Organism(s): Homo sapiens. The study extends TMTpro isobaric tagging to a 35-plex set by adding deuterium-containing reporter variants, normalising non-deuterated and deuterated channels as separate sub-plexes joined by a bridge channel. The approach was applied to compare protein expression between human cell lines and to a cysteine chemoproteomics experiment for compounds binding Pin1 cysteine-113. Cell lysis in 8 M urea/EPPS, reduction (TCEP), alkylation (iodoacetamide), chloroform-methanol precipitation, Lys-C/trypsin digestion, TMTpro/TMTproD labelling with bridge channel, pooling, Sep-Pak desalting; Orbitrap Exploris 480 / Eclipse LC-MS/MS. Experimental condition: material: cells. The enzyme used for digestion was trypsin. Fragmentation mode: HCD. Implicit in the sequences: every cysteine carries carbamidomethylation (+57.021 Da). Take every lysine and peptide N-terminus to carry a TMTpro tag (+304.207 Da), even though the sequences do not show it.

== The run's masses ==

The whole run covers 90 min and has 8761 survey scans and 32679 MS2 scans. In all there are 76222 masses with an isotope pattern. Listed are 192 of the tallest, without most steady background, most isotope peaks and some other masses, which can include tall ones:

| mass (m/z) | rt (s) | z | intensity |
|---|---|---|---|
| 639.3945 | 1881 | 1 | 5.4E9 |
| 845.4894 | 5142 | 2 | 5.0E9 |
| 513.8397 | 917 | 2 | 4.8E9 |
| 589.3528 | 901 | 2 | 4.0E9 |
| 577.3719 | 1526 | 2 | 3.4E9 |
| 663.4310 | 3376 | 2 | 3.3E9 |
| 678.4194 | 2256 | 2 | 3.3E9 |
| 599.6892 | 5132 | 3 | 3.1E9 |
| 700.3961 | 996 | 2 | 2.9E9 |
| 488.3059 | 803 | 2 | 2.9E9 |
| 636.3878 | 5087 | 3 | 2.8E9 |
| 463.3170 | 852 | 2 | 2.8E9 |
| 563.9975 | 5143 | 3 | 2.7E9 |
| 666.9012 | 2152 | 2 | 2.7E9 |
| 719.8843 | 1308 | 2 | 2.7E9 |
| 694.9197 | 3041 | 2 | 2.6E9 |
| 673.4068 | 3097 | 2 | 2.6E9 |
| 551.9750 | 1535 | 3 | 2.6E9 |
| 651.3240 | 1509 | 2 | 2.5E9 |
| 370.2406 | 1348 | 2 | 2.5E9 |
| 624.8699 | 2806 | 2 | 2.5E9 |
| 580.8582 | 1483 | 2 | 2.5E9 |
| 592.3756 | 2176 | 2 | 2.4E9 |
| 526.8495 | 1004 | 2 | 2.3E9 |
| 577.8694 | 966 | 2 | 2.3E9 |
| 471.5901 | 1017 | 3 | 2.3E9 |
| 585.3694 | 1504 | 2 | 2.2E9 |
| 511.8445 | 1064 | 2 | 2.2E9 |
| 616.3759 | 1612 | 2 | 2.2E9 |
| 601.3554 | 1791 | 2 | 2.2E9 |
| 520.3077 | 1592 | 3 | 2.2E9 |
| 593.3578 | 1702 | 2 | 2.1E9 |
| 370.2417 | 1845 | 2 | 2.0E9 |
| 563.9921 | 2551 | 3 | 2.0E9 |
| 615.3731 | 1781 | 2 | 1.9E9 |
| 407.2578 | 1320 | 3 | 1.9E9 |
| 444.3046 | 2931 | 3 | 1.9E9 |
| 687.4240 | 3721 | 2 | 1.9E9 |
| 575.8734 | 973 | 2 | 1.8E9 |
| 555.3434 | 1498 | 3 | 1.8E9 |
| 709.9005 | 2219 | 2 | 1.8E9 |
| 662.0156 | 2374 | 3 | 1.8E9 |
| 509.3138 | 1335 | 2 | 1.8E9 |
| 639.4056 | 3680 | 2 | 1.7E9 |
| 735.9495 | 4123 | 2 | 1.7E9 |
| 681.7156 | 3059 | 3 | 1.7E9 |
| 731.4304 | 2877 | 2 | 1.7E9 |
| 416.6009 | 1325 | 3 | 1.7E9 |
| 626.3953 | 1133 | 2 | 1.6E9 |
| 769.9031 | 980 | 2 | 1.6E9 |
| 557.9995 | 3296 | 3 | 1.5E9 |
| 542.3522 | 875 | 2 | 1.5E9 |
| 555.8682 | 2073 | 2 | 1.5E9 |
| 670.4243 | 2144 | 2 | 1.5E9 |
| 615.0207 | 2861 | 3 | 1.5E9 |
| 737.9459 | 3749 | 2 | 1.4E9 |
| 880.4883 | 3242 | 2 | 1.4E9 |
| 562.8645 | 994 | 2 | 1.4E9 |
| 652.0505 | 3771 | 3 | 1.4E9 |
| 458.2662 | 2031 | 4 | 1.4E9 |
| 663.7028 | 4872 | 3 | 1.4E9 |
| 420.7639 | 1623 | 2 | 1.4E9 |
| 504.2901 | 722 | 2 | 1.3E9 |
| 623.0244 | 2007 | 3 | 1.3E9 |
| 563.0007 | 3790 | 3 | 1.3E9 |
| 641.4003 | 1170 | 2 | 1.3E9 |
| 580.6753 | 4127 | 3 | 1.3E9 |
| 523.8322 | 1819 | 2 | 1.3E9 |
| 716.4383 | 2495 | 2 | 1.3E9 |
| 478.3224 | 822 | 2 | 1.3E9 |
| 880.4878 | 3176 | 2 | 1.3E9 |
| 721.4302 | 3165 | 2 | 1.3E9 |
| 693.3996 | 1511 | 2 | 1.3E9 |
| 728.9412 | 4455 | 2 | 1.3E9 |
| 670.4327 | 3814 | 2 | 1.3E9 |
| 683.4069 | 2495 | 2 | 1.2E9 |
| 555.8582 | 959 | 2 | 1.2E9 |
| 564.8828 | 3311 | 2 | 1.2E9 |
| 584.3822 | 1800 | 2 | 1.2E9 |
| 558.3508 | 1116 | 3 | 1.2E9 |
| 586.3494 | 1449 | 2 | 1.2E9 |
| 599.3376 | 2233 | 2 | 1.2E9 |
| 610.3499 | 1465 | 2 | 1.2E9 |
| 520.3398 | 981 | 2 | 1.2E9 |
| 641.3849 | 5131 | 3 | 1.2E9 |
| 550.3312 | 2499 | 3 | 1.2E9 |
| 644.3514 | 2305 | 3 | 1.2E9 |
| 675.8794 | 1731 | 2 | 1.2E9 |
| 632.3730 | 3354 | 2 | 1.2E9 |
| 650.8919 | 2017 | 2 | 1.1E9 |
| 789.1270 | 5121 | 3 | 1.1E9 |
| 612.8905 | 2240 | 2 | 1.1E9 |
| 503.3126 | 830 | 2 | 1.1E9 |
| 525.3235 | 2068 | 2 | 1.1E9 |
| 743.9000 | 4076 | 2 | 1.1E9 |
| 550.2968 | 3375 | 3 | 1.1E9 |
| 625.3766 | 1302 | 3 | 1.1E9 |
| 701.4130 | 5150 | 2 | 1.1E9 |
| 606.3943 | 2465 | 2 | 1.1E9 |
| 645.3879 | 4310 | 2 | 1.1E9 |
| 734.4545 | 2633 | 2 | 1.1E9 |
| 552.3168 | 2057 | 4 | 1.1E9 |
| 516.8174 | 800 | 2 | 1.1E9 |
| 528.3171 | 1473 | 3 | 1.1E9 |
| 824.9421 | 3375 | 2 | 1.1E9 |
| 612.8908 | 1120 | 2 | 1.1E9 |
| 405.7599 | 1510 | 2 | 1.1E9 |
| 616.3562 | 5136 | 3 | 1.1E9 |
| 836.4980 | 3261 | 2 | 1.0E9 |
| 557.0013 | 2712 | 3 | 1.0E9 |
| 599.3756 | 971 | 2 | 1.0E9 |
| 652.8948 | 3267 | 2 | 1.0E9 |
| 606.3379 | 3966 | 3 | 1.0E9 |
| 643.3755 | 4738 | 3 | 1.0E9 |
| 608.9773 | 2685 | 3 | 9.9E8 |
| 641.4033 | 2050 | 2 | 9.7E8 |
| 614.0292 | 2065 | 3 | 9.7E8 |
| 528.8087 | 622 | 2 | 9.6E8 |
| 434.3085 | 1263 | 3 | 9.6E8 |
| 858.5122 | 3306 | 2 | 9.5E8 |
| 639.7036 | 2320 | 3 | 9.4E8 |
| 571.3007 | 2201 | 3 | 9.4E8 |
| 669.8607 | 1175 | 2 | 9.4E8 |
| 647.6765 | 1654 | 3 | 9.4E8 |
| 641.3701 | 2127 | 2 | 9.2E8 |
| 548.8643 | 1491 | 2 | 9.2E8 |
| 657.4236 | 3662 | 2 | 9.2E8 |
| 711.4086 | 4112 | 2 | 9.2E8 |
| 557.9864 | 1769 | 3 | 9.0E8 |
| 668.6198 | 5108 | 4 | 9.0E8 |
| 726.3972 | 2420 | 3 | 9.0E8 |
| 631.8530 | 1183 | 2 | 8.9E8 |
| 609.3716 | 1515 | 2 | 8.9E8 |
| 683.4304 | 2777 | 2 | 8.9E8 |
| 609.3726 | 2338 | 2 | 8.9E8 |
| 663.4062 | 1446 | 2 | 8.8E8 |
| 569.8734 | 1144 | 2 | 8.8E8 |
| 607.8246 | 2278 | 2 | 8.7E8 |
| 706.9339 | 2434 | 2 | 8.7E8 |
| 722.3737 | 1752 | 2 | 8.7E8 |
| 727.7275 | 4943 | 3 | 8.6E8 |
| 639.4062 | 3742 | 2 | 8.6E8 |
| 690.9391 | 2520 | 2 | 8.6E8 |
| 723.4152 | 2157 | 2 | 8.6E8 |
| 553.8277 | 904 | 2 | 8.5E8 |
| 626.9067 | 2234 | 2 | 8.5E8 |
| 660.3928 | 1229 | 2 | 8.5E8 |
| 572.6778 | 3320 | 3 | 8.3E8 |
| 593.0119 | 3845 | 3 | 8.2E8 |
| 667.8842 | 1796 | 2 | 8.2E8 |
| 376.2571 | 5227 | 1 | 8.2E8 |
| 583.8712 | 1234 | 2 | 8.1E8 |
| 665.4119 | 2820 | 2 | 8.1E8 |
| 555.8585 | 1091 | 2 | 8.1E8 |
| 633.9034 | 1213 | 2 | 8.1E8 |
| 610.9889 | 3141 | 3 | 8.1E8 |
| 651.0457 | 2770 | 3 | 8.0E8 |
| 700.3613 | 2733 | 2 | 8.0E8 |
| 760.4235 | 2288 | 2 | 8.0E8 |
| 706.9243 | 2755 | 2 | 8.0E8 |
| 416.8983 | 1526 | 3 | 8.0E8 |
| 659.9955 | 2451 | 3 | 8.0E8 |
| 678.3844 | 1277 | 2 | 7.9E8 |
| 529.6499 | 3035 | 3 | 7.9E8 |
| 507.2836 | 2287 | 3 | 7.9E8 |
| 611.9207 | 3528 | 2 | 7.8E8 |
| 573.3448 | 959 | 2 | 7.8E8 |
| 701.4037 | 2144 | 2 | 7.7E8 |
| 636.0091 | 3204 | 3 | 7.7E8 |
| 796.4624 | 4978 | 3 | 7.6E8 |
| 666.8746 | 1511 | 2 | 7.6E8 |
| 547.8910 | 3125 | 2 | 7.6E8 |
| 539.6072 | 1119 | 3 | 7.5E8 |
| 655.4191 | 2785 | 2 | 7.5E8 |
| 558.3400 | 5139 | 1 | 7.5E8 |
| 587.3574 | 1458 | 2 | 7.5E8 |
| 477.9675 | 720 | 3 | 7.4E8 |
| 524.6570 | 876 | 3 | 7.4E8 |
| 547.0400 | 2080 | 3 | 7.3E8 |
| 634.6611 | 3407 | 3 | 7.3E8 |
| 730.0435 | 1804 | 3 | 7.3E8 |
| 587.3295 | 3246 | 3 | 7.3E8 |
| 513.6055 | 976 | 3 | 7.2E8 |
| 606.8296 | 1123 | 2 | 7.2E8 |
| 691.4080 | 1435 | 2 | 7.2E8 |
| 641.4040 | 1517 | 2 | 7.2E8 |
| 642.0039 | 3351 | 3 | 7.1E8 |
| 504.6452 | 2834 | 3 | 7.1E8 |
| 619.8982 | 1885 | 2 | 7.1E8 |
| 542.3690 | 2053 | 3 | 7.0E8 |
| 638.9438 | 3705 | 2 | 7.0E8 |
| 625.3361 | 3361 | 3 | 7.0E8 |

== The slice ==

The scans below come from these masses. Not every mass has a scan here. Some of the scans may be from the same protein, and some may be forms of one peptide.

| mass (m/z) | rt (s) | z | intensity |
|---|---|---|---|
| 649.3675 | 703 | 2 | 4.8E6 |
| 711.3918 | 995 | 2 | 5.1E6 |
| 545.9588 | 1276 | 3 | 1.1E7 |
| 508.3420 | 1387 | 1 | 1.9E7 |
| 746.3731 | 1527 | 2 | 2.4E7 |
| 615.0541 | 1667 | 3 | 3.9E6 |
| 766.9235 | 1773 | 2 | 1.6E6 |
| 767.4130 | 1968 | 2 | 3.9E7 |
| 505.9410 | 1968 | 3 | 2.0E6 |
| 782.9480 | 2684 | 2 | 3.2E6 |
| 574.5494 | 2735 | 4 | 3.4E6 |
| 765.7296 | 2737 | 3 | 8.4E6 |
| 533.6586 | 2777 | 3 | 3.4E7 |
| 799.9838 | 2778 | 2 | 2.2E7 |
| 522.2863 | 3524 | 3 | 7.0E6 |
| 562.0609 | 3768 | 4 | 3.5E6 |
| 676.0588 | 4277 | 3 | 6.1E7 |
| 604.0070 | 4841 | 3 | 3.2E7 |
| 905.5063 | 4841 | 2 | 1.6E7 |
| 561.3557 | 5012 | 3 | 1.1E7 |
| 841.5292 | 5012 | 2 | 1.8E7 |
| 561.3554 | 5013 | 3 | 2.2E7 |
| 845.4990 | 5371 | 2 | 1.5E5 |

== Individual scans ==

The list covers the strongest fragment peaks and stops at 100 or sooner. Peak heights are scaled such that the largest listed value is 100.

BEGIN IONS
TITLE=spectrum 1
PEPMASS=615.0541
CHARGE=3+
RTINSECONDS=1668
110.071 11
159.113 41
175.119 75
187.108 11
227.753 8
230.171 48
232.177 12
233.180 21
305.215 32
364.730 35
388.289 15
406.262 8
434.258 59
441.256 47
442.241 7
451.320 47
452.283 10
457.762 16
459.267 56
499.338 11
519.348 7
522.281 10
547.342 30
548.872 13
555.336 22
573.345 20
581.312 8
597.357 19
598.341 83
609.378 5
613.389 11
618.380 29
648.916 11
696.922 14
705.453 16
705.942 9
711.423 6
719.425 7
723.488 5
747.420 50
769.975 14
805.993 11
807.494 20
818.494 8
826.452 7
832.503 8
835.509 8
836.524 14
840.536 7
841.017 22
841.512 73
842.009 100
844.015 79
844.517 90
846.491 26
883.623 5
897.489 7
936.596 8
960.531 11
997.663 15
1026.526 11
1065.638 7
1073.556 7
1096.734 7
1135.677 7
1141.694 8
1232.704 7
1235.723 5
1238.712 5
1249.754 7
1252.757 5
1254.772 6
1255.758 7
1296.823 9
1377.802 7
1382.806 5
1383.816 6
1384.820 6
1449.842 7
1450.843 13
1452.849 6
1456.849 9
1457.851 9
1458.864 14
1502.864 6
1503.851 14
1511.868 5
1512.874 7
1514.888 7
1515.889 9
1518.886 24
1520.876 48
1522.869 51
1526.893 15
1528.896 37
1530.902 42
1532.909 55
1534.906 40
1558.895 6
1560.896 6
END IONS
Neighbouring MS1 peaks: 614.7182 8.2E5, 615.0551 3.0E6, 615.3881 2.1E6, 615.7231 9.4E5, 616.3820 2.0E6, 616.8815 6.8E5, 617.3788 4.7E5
Suggested sequence: EIAEVNKK - almost certain, 99%
Assigned peaks: cleaved tag 305.215, a1 406.262, b1 434.258, y1 451.320, y3(2+) 499.338, a2 519.348, b2 547.342, y4(2+) 548.872, parent-NH3(3+) 609.378, y5(2+) 613.389, b3 618.380, y6(2+) 648.916, b7(2+) 696.922, y7(2+) 705.453, a4 719.425, b4 747.420, a5 818.494, b5 846.491, y2 883.623, b6 960.531, y3 997.663, y4 1096.734, y6 1296.823

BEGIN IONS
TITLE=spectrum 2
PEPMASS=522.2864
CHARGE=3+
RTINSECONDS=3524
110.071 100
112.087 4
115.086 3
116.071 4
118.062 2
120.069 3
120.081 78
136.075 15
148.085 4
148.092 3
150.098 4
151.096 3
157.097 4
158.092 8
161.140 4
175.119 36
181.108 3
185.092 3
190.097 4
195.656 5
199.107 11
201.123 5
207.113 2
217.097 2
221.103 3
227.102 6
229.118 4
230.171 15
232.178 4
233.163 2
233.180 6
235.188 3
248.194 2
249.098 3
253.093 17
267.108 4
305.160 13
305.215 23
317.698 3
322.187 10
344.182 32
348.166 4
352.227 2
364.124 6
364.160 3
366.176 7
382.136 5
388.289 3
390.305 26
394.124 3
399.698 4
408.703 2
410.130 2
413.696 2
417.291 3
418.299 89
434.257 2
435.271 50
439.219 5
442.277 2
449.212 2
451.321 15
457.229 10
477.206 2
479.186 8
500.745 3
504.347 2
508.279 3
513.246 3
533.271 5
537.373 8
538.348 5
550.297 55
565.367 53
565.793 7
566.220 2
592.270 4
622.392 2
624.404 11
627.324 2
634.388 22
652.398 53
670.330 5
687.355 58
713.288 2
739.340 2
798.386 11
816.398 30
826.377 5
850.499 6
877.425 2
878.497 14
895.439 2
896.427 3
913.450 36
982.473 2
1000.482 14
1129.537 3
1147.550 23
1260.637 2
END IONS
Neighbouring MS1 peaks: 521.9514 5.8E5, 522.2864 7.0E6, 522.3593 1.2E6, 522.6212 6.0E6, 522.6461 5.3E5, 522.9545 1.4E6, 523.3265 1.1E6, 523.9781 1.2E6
Suggested sequence: IFSPEHDIFR - almost certain, 99%
Assigned peaks: Imm-H 110.071, Imm-R-NH3 112.087, Imm-F 120.081, SP-CO internal 157.097, y1-NH3 158.092, y1 175.119, SP internal 185.092, PE-CO internal 199.107, DI-CO internal 201.123, PE internal 227.102, DI internal 229.118, EH-H2O internal 249.098, HD internal 253.093, EH internal 267.108, y2-NH3 305.160, cleaved tag 305.215, y2 322.187, y5(2+) 344.182, EHD-H2O internal 364.124, PEH internal 364.160, HDI internal 366.176, EHD internal 382.136, a1 390.305, y6-H2O(2+) 399.698, y6(2+) 408.703, b1 418.299, y3 435.271, y7(2+) 457.229, PEHD internal 479.186, y8(2+) 500.745, b6(2+) 508.279, HDIF internal 513.246, y4-NH3 533.271, a2 537.373, y4 550.297, b2 565.367, b7(2+) 565.793, PEHDI internal 592.270, a3 624.404, b3-H2O 634.388, b3 652.398, y5-NH3 670.330, y5 687.355, PEHDIF internal 739.340, y6-H2O 798.386, y6 816.398, a5 850.499, b5 878.497, y7-H2O 895.439, y7-NH3 896.427, y7 913.450, y8-H2O 982.473, y8 1000.482, y9-H2O 1129.537, y9 1147.550

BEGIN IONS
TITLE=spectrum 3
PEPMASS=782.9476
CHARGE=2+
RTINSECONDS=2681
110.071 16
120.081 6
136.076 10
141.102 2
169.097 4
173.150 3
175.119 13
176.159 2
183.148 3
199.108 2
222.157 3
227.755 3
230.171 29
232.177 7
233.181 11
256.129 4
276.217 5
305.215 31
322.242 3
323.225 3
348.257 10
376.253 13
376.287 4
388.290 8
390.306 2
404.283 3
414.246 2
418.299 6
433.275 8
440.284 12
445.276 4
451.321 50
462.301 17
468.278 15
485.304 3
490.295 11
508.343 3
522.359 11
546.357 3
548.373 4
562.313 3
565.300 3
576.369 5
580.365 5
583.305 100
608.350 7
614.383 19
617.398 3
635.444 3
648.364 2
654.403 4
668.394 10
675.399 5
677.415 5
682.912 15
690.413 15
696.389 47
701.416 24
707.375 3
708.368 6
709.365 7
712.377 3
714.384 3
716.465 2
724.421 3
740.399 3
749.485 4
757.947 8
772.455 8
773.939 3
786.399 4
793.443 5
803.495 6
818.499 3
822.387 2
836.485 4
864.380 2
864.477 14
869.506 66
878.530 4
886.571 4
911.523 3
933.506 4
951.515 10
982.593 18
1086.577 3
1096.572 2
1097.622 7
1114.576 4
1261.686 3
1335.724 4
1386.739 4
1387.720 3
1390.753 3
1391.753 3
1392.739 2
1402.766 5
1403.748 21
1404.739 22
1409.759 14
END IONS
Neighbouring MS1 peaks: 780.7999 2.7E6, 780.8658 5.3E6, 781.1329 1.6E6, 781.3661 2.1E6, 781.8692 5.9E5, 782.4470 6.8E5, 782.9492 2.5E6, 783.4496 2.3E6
Suggested sequence: YDLPASYK - almost certain, 99%
Assigned peaks: Imm-Y 136.076, PA-CO internal 141.102, PA internal 169.097, PAS internal 256.129, cleaved tag 305.215, a1 440.284, y1 451.321, b1 468.278, b2-H2O 565.300, b2 583.305, y2 614.383, a3 668.394, b3 696.389, y3 701.416, y4 772.455, parent-H2O(2+) 773.939, b4 793.443, a5 836.485, b5 864.477, y5 869.506, b6-H2O 933.506, b6 951.515, y6 982.593, a7 1086.577, b7-H2O 1096.572, y7 1097.622, b7 1114.576

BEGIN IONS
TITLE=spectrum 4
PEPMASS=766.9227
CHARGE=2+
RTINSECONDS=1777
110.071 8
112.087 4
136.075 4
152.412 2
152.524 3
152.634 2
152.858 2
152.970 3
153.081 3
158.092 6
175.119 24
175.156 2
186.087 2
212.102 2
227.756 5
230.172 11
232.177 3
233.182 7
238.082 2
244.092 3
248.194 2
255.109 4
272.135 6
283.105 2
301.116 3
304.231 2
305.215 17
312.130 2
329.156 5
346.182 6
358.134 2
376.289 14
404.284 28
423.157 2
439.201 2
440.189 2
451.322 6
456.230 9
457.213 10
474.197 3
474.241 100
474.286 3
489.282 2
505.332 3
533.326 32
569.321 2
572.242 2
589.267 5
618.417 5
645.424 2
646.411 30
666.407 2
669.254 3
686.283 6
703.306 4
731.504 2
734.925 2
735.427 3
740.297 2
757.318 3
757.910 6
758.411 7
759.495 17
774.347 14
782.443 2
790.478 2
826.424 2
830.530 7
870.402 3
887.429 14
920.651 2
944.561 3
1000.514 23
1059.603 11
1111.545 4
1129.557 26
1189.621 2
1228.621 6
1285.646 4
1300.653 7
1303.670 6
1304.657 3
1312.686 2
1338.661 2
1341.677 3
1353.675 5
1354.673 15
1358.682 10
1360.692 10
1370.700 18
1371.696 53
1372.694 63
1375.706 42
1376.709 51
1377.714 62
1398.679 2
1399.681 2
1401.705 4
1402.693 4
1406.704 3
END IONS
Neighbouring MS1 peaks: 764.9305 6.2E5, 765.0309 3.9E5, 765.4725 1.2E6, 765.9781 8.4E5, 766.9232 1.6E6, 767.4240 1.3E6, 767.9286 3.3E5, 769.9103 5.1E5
Suggested sequence: VEIIANDQGNR - about even, 60%; VEILANDQGNR - less likely, 35%
Assigned peaks for the first candidate: Imm-R-NH3 112.087, y1-NH3 158.092, y1 175.119, AN internal 186.087, DQ internal 244.092, y2-NH3 272.135, AND internal 301.116, cleaved tag 305.215, y3-NH3 329.156, y3 346.182, NDQ internal 358.134, a1 376.289, b1 404.284, y4-H2O 456.230, y4-NH3 457.213, y4 474.241, a2 505.332, b2 533.326, y5-NH3 572.242, y5 589.267, a3 618.417, b3 646.411, y6-NH3 686.283, y6 703.306, y7-NH3 757.318, parent-H2O(2+) 757.910, parent-NH3(2+) 758.411, b4 759.495, y7 774.347, b5 830.530, y8-NH3 870.402, y8 887.429, b6 944.561, y9 1000.514, b7 1059.603, y10-H2O 1111.545, y10 1129.557, b10-NH3 1341.677

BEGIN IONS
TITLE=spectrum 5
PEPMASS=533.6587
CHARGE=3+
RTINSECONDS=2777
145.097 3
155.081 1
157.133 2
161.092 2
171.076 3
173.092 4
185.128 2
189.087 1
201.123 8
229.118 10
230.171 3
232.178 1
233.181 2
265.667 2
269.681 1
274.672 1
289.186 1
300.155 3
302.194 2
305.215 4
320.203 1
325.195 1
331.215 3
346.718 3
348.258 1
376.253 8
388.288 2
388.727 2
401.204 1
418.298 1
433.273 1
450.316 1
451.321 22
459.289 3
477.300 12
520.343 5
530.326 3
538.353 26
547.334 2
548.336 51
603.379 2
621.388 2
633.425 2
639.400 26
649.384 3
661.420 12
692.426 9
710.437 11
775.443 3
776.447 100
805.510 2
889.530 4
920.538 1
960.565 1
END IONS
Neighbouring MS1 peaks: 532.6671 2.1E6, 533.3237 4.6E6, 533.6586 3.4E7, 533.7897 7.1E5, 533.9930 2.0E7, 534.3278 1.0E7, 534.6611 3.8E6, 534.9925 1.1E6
Suggested sequence: ATAIDIATSK - almost certain, 99%
Assigned peaks: TA-CO internal 145.097, TA-H2O internal 155.081, AI-CO internal 157.133, TS-CO internal 161.092, TS-H2O internal 171.076, TA internal 173.092, AI internal 185.128, TS internal 189.087, ID-CO internal 201.123, ID internal 229.118, y2(2+) 269.681, AID internal 300.155, cleaved tag 305.215, y3(2+) 320.203, y4-H2O(2+) 346.718, a1 348.258, b1 376.253, TAID internal 401.204, y1 451.321, b2-H2O 459.289, b2 477.300, a3 520.343, b3-H2O 530.326, y2 538.353, b3 548.336, y3-H2O 621.388, a4 633.425, y3 639.400, b4 661.420, y4-H2O 692.426, y4 710.437, b5 776.447, y5-H2O 805.510, b6 889.530, y6-H2O 920.538, b7 960.565

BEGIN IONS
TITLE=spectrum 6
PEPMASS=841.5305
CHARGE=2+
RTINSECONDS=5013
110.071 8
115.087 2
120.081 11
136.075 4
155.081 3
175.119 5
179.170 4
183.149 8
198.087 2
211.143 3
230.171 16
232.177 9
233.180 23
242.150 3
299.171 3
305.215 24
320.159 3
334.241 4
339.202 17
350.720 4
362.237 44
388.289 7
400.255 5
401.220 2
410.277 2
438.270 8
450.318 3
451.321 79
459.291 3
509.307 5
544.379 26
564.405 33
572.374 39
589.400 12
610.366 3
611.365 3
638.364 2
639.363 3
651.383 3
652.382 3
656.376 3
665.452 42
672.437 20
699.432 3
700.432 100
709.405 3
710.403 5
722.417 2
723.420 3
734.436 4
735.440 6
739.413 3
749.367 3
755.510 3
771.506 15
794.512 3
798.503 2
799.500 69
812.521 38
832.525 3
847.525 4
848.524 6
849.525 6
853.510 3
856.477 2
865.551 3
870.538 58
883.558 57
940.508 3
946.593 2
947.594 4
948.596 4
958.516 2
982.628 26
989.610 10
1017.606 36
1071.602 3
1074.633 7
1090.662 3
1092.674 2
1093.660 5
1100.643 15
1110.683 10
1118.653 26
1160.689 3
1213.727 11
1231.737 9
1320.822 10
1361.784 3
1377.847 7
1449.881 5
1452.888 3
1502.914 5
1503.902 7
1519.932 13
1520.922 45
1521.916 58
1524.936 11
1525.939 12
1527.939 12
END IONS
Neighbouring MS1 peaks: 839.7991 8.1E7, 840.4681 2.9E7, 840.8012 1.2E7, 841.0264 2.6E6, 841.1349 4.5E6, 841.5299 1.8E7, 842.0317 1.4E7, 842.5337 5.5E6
Suggested sequence: GPLQVAFTIK - almost certain, 99%
Assigned peaks: Imm-F 120.081, PL-CO internal 183.149, PL internal 211.143, LQ internal 242.150, QVA internal 299.171, cleaved tag 305.215, AFT internal 320.159, a1 334.241, PLQ internal 339.202, b1 362.237, PLQV internal 438.270, y1 451.321, b2 459.291, PLQVA internal 509.307, a3 544.379, y2 564.405, b3 572.374, PLQVAF internal 656.376, y3 665.452, a4 672.437, b4 700.432, a5 771.506, y4-H2O 794.512, b5 799.500, y4 812.521, parent-H2O(2+) 832.525, b6-NH3 853.510, y5-H2O 865.551, b6 870.538, y5 883.558, y6 982.628, a7 989.610, b7 1017.606, a8 1090.662, y7-H2O 1092.674, y7-NH3 1093.660, b8-H2O 1100.643, y7 1110.683, b8 1118.653, b9-H2O 1213.727, b9 1231.737, y9 1320.822

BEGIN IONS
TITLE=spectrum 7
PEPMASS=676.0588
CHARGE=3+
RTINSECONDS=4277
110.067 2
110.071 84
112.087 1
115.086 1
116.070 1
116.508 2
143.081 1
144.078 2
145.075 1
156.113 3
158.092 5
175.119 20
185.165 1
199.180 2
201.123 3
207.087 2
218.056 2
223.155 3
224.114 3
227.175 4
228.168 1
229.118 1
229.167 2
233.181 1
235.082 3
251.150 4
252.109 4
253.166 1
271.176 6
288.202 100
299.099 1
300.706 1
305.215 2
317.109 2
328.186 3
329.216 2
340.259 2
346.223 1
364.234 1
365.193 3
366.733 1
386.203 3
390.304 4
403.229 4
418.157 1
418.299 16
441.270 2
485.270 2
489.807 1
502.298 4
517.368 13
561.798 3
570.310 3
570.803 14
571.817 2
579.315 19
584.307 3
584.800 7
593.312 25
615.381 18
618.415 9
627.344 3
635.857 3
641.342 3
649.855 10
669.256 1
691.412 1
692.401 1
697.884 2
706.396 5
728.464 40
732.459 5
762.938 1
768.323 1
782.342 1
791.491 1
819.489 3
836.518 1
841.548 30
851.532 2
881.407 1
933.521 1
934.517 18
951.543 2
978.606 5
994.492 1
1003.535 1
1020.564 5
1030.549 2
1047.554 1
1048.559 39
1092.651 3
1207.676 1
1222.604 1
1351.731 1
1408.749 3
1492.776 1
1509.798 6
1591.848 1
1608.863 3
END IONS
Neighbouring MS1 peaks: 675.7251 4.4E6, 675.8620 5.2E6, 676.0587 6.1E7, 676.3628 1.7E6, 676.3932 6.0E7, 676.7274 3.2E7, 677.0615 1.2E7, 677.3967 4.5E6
Suggested sequence: IVTGGSDNHLILVDLR - almost certain, 99%
Assigned peaks: Imm-H 110.071, Imm-R-NH3 112.087, y1-NH3 158.092, y1 175.119, LI-CO internal 199.180, VT internal 201.123, HL-CO internal 223.155, NH-CO internal 224.114, LI internal 227.175, DL internal 229.118, HL internal 251.150, NH internal 252.109, y2-NH3 271.176, y2 288.202, SDN-H2O internal 299.099, cleaved tag 305.215, SDN internal 317.109, LVD internal 328.186, LIL internal 340.259, HLI internal 364.234, NHL internal 365.193, y3-NH3 386.203, a1 390.304, y3 403.229, b1 418.299, ILVD internal 441.270, y4-NH3 485.270, y8(2+) 489.807, y4 502.298, b2 517.368, b9-H2O(2+) 584.307, b9-NH3(2+) 584.800, b9(2+) 593.312, y5 615.381, b3 618.415, b10-NH3(2+) 641.342, b10(2+) 649.855, b11-NH3(2+) 697.884, b11(2+) 706.396, y6 728.464, b5 732.459, b12(2+) 762.938, a6 791.491, b6 819.489, y7 841.548, b7 934.517, y8 978.606, a8 1020.564, b8-H2O 1030.549, b8 1048.559, y9 1092.651, y10 1207.676, y12 1351.731, y13 1408.749, y14-NH3 1492.776, y14 1509.798, y15-NH3 1591.848, y15 1608.863

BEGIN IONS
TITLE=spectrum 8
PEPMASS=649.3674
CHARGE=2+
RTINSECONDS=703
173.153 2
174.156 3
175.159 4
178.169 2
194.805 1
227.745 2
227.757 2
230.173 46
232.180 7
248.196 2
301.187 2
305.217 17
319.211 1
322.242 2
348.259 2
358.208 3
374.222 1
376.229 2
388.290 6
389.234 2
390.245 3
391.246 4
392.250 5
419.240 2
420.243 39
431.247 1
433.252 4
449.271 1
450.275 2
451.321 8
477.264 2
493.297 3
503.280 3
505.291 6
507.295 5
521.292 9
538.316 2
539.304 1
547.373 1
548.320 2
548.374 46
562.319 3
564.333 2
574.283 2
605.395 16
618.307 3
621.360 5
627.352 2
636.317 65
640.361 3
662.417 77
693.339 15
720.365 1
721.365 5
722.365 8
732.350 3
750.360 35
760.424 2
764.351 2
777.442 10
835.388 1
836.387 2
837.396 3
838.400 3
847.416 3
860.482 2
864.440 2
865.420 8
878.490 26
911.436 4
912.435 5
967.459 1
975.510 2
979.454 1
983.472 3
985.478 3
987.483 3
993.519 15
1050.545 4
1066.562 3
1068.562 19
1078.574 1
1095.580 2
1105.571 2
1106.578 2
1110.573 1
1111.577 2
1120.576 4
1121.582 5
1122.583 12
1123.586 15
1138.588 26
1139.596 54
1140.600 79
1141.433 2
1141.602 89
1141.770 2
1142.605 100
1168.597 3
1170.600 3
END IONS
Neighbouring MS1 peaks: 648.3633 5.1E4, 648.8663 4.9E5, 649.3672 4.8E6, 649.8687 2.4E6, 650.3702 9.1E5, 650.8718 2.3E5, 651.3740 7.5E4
Suggested sequence: DTDGGPK - almost certain, 99%
Assigned peaks: cleaved tag 305.217, a1 392.250, b1 420.243, y1 451.321, a2 493.297, b2-H2O 503.280, b2 521.292, y2 548.374, y3 605.395, b3-H2O 618.307, b3 636.317, parent-H2O(2+) 640.361, y4 662.417, b4 693.339, a5 722.365, b5-H2O 732.350, b5 750.360, y5-NH3 760.424, y5 777.442, b6 847.416, y6-H2O 860.482, y6 878.490

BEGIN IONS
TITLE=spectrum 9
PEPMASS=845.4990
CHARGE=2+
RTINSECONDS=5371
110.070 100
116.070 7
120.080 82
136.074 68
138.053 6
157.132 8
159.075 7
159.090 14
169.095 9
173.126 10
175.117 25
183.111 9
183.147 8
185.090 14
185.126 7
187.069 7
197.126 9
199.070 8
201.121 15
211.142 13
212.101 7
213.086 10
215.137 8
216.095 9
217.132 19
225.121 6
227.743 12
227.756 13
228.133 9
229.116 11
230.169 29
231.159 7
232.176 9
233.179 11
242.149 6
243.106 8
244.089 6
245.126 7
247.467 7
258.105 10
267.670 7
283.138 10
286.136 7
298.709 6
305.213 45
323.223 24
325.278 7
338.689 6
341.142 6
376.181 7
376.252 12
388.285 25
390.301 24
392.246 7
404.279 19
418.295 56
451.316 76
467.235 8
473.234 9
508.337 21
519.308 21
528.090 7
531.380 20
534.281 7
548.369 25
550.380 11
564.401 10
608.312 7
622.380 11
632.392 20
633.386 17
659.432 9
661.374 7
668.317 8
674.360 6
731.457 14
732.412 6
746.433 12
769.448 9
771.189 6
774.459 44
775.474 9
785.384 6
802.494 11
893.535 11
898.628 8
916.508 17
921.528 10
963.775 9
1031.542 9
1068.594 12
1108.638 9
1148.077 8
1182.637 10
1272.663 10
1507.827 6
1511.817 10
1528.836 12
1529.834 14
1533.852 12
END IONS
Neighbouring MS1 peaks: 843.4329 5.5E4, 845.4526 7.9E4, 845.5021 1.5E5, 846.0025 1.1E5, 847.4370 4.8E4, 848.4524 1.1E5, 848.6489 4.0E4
Suggested sequence: LLQDFFNGK - almost certain, 99%
Assigned peaks: Imm-F 120.080, cleaved tag 305.213, a1 390.301, b1 418.295, y1 451.316, y2 508.337, b2 531.380, y3 622.380, b3 659.432, y4 769.448, b4 774.459, a5 893.535, y5 916.508, b5 921.528, y6 1031.542, b6 1068.594, b7 1182.637, y8 1272.663

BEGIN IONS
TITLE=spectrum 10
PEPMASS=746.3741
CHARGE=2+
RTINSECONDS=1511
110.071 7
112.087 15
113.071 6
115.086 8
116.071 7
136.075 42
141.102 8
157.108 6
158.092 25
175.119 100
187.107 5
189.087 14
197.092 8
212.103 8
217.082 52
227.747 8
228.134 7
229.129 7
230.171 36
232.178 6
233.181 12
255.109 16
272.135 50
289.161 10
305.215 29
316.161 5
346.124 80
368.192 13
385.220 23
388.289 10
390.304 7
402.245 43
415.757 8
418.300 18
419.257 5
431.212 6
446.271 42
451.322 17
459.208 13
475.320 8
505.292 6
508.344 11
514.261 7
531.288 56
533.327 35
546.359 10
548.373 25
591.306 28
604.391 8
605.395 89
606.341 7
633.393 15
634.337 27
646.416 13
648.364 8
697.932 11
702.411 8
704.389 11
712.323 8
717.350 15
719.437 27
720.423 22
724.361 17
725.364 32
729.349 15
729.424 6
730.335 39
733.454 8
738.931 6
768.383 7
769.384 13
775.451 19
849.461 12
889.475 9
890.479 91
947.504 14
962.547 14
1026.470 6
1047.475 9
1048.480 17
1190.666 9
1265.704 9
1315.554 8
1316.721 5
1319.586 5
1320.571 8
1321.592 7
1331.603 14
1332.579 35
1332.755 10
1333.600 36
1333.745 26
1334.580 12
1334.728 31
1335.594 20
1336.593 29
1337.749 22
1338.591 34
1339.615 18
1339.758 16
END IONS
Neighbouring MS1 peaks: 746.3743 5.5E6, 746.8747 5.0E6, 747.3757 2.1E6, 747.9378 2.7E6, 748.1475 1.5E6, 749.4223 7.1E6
Suggested sequence: YNADYDLSAR - about even, 45%
Assigned peaks: Imm-R-NH3 112.087, Imm-Y 136.075, y1-H2O 157.108, y1-NH3 158.092, y1 175.119, y2-NH3 229.129, cleaved tag 305.215, y3-NH3 316.161, y4 446.271, y6 724.361, b4 768.383

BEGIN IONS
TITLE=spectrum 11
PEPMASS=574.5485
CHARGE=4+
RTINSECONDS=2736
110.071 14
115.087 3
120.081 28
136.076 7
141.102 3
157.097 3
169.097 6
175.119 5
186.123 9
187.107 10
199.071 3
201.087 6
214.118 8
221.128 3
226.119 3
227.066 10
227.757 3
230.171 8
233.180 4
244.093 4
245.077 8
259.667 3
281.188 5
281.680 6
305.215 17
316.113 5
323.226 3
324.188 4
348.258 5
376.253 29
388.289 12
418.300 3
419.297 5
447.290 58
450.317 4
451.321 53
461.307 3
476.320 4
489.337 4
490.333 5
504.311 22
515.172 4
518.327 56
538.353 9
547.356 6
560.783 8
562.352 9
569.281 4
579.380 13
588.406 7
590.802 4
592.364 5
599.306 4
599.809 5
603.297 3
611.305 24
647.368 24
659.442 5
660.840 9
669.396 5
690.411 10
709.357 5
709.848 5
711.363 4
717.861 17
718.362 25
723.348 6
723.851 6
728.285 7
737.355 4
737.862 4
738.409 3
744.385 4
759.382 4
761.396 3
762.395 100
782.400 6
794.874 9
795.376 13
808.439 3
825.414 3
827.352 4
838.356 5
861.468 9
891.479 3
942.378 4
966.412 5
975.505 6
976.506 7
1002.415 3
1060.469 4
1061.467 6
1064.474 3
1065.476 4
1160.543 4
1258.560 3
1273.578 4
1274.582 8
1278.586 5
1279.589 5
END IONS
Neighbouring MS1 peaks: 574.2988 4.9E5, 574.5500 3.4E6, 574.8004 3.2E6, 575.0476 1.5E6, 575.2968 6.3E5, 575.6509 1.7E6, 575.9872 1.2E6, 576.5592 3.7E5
Suggested sequence: AAAEDVNVTFEDQQK with a sodium ion in place of a proton (+21.982 Da); the site is not settled - highly likely, 90%
Assigned peaks: Imm-F 120.081, VN-CO internal 186.123, AE internal 201.087, VN internal 214.118, ED-H2O internal 227.066, DQ internal 244.093, ED internal 245.077, y2-NH3(2+) 281.680, cleaved tag 305.215, AED internal 316.113, a1 348.258, b1 376.253, a2 419.297, b2 447.290, y1 451.321, a3 490.333, TFE(na)D internal 515.172, b3 518.327, y6(2+) 560.783, y2-NH3 562.352, y2 579.380, y7(2+) 611.305, b4 647.368, y8(2+) 660.840, y3-NH3 690.411, y9-NH3(2+) 709.357, y9(2+) 717.861, y9(2+)+i 718.362, b5-H2O 744.385, b5 762.395, b6 861.468, b7 975.505, b7+i 976.506

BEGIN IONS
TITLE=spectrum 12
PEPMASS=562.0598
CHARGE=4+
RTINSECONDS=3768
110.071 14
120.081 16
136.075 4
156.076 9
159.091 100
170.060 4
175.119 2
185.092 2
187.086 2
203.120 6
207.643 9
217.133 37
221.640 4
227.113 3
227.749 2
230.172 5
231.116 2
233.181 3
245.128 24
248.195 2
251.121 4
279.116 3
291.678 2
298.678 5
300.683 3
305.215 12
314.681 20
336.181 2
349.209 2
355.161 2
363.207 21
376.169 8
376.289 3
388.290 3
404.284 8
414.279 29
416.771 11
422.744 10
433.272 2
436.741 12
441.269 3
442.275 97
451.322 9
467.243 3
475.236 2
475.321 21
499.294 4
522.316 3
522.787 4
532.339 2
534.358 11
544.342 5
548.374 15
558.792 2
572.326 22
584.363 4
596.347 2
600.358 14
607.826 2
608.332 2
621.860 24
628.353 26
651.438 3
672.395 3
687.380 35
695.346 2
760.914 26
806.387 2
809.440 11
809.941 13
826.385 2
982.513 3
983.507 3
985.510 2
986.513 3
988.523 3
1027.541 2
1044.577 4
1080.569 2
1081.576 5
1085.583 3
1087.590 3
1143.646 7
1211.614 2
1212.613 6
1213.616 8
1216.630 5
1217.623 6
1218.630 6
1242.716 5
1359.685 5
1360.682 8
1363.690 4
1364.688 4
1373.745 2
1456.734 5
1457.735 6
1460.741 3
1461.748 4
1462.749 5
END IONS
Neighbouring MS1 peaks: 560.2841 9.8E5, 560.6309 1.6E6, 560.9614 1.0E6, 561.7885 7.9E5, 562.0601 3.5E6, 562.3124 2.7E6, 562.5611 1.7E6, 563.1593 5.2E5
Suggested sequence: HWPFMVVN(-nh3)DAGRPK - more likely than not, 75%
Assigned peaks: Imm-H 110.071, Imm-F 120.081, Imm-W 159.091, MV-CO internal 203.120, PF-CO internal 217.133, b1(2+) 221.640, MV internal 231.116, PF internal 245.128, FM-CO internal 251.121, FM internal 279.116, cleaved tag 305.215, b2(2+) 314.681, b3(2+) 363.207, PFM internal 376.169, a1 414.279, y5(2+) 416.771, b4(2+) 436.741, b1 442.275, y1 451.322, PFMV internal 475.236, y7(2+) 522.787, y2 548.374, y8(2+) 572.326, a2 600.358, y9(2+) 621.860, b2 628.353, y10(2+) 687.380, y11(2+) 760.914, y12(2+) 809.440, y12(2+)+i 809.941, b5-H2O 985.510, y7-NH3 1027.541, y7 1044.577, y8 1143.646, y9 1242.716, y10 1373.745

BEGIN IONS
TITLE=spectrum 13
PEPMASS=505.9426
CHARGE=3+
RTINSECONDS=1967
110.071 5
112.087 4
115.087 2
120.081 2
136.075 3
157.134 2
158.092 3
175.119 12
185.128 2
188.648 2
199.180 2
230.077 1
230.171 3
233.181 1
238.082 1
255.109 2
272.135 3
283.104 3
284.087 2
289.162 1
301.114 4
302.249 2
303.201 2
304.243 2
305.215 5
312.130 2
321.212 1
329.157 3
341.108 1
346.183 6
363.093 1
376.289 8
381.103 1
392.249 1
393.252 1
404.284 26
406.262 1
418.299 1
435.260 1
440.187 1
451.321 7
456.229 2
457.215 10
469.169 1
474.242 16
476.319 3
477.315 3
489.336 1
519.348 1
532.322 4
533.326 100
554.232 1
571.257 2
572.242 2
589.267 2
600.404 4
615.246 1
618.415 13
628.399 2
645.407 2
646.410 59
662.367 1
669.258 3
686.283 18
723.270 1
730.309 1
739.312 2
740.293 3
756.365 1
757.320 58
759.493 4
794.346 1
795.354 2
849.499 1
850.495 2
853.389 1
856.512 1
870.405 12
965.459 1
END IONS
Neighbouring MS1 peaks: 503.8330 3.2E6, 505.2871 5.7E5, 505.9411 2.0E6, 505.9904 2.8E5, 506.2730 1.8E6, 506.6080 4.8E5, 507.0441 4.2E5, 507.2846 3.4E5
Suggested sequence: VEIIAN(-nh3)DQGNR - about even, 50%; VEILAN(-nh3)DQGNR - less likely, 25%
Assigned peaks for the first candidate: Imm-R-NH3 112.087, IA-CO internal 157.134, y1-NH3 158.092, y1 175.119, IA internal 185.128, y2-NH3 272.135, AN(-nh3)D internal 284.087, y2 289.162, DQG internal 301.114, cleaved tag 305.215, y3-NH3 329.157, N(-nh3)DQ internal 341.108, y3 346.183, a1 376.289, b1 404.284, y4-H2O 456.229, y4-NH3 457.215, y4 474.242, b2 533.326, y5-H2O 571.257, y5-NH3 572.242, y5 589.267, a3 618.415, b3-H2O 628.399, b3 646.410, y6-NH3 669.258, y6 686.283, y7-H2O 739.312, y7-NH3 740.293, y7 757.320, b4 759.493, y8 870.405

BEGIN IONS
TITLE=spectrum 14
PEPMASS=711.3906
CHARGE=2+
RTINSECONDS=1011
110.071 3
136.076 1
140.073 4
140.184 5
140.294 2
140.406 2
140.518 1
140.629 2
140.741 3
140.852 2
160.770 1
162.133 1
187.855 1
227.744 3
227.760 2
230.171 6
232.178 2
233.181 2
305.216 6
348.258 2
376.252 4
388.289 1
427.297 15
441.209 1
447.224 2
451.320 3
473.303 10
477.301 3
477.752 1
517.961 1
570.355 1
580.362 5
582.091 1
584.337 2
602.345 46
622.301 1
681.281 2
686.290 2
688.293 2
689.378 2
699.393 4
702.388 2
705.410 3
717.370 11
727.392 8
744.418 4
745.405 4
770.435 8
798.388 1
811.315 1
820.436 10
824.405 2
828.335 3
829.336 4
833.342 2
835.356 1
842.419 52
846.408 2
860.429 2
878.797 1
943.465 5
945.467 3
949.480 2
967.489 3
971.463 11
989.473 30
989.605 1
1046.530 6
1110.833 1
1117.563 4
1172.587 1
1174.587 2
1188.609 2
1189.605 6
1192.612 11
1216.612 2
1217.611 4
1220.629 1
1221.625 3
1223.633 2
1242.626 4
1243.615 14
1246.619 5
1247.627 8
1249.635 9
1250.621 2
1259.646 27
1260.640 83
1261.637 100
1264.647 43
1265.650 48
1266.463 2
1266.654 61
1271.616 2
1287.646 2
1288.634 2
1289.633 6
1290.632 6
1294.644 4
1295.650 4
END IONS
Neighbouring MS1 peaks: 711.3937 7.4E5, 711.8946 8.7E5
Suggested sequence: ATVEDEK + a sodium ion in place of a proton (+21.982 Da) (site open) - about even, 40%
Assigned peaks: cleaved tag 305.216, a1 348.258, b1 376.252, y1 451.320, b2 477.301, y2 580.362, parent-H2O(2+) 702.388, b4 705.410, y3 717.370, b5-H2O 824.405, b5 842.419, y4 846.408, a6 943.465, b6 971.463, y6 1046.530

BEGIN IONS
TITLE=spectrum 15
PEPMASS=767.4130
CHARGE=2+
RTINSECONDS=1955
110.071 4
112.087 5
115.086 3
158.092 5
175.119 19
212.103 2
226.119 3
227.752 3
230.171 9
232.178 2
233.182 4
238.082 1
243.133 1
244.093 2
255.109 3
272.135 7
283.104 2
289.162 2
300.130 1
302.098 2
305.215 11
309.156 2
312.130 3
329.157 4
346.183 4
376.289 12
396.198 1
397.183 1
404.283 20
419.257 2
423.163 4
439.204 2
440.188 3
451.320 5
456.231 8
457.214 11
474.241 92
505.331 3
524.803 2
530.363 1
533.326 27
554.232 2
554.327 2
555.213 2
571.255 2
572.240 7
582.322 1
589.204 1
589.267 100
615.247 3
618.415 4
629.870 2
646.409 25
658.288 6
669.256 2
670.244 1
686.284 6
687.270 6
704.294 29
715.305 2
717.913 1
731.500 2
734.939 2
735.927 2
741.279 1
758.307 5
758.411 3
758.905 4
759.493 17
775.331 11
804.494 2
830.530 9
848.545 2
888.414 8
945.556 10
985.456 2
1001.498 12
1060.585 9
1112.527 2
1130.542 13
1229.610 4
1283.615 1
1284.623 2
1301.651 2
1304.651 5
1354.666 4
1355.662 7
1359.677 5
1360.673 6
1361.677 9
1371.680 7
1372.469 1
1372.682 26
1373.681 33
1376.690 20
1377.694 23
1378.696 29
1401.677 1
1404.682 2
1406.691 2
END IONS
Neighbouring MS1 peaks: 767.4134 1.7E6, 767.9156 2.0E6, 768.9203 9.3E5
Suggested sequence: VEIIAN(deam)DQGNR - more likely than not, 65%; VEILAN(deam)DQGNR - less likely, 35%
Assigned peaks for the first candidate: Imm-R-NH3 112.087, y1-NH3 158.092, y1 175.119, EI internal 243.133, DQ internal 244.093, y2-NH3 272.135, y2 289.162, QGN internal 300.130, AN(deam)D internal 302.098, cleaved tag 305.215, y3-NH3 329.157, y3 346.183, a1 376.289, b1 404.283, y4-H2O 456.231, y4-NH3 457.214, y4 474.241, a2 505.331, b2 533.326, y5-H2O 571.255, y5-NH3 572.240, y5 589.267, a3 618.415, b3 646.409, y6-H2O 686.284, y6-NH3 687.270, y6 704.294, a4 731.500, y7-NH3 758.307, parent-H2O(2+) 758.411, parent-NH3(2+) 758.905, b4 759.493, y7 775.331, b5 830.530, y8 888.414, b6 945.556, y9 1001.498, b7 1060.585, y10-H2O 1112.527, y10 1130.542

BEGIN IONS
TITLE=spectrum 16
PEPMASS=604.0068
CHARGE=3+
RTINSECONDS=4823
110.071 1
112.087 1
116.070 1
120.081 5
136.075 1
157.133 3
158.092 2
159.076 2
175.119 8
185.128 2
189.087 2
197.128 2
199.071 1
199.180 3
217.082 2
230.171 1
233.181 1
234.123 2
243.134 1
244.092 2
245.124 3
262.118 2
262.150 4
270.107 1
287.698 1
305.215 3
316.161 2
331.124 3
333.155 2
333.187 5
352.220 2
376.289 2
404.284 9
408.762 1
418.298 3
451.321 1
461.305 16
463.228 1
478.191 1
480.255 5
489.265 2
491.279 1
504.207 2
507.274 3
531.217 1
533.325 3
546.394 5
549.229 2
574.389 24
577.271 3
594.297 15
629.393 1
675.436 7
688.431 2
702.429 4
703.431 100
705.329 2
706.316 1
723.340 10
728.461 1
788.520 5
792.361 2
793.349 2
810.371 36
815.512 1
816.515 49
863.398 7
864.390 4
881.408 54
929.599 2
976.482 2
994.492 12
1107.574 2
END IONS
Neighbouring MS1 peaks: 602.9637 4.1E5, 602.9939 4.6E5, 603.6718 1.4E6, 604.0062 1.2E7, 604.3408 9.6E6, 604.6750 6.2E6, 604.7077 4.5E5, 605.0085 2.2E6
Suggested sequence: VGLELIASENFASR - almost certain, 99%
Assigned peaks: Imm-R-NH3 112.087, Imm-F 120.081, IA-CO internal 157.133, y1-NH3 158.092, AS internal 159.076, y1 175.119, IA internal 185.128, SE-CO internal 189.087, SE-H2O internal 199.071, SE internal 217.082, NF-CO internal 234.123, LE internal 243.134, EN internal 244.092, y2-NH3 245.124, NF internal 262.118, y2 262.150, cleaved tag 305.215, y3-NH3 316.161, SEN internal 331.124, NFA internal 333.155, y3 333.187, a1 376.289, b1 404.284, b2 461.305, y4-NH3 463.228, SENF internal 478.191, y4 480.255, a3 546.394, b3 574.389, y5-NH3 577.271, y5 594.297, a4 675.436, b4 703.431, y6-H2O 705.329, y6-NH3 706.316, y6 723.340, a5 788.520, y7-H2O 792.361, y7-NH3 793.349, y7 810.371, b5 816.515, y8-H2O 863.398, y8-NH3 864.390, y8 881.408, b6 929.599, y9-H2O 976.482, y9 994.492, y10 1107.574

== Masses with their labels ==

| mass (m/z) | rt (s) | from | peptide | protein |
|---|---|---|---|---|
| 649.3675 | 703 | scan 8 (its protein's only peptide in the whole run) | DTDGGPK | SLC16A1 (rests on one peptide) |
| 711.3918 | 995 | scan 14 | ATVEDEK and a sodium ion in place of a proton (+21.982 Da), position not fixed by the fragments (only a guess) | HSPA8, if the peptide is right |
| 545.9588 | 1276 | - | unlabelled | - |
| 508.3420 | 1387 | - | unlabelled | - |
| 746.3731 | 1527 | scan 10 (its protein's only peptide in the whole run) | YNADYDLSAR (only a guess) | MTX1, if the peptide is right (rests on one peptide) |
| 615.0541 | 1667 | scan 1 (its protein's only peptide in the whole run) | EIAEVNKK | MED30 (rests on one peptide) |
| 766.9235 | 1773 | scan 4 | VEIIANDQGNR (I or L uncertain) | HSPA8 (or a close relative) |
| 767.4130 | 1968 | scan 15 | VEIIAN(deam)DQGNR (I or L uncertain) | HSPA8 (or a close relative) |
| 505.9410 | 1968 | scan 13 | VEIIAN(-nh3)DQGNR (only a guess) | HSPA8 (or a close relative), if the peptide is right |
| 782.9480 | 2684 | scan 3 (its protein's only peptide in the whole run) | YDLPASYK | METTL5 (rests on one peptide) |
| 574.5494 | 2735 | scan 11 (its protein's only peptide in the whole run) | AAAEDVNVTFEDQQK with a sodium ion in place of a proton (+21.982 Da) (unlocalised) | PFDN4 (rests on one peptide) |
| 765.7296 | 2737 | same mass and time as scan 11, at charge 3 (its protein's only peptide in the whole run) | AAAEDVNVTFEDQQK with a sodium ion in place of a proton (+21.982 Da) (unlocalised) | PFDN4 (rests on one peptide) |
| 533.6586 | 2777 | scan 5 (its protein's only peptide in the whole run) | ATAIDIATSK | HSPA12A (rests on one peptide) |
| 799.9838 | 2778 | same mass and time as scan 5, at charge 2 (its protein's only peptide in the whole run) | ATAIDIATSK | HSPA12A (rests on one peptide) |
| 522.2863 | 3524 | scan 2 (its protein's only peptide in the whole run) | IFSPEHDIFR | ACADL (rests on one peptide) |
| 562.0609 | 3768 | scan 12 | HWPFMVVN(-nh3)DAGRPK (uncertain) | HSPA8, if the peptide is right |
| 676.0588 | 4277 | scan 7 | IVTGGSDNHLILVDLR | SHMT1 |
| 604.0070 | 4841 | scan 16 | VGLELIASENFASR | SHMT1 |
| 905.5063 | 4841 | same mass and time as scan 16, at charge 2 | VGLELIASENFASR | SHMT1 |
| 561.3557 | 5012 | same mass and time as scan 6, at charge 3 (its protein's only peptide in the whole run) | GPLQVAFTIK | FDXR (rests on one peptide) |
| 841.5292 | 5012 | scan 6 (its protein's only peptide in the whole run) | GPLQVAFTIK | FDXR (rests on one peptide) |
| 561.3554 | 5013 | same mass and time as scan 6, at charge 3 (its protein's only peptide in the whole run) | GPLQVAFTIK | FDXR (rests on one peptide) |
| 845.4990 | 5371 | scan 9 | LLQDFFNGK | HSPA8 (or a close relative) |

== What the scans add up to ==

- Scans 4, 9 and 15: 2 peptides of Heat shock cognate 71 kDa protein (HSPA8, P11142). These scans cover residues 26-36 and 349-357 of its 646 residues. Each could also come from a close relative. Scans 12, 13 and 14 may belong here too.
- Scans 7 and 16: 2 peptides of Serine hydroxymethyltransferase, cytosolic (SHMT1, P34896). These scans cover residues 46-59 and 349-364 of its 483 residues.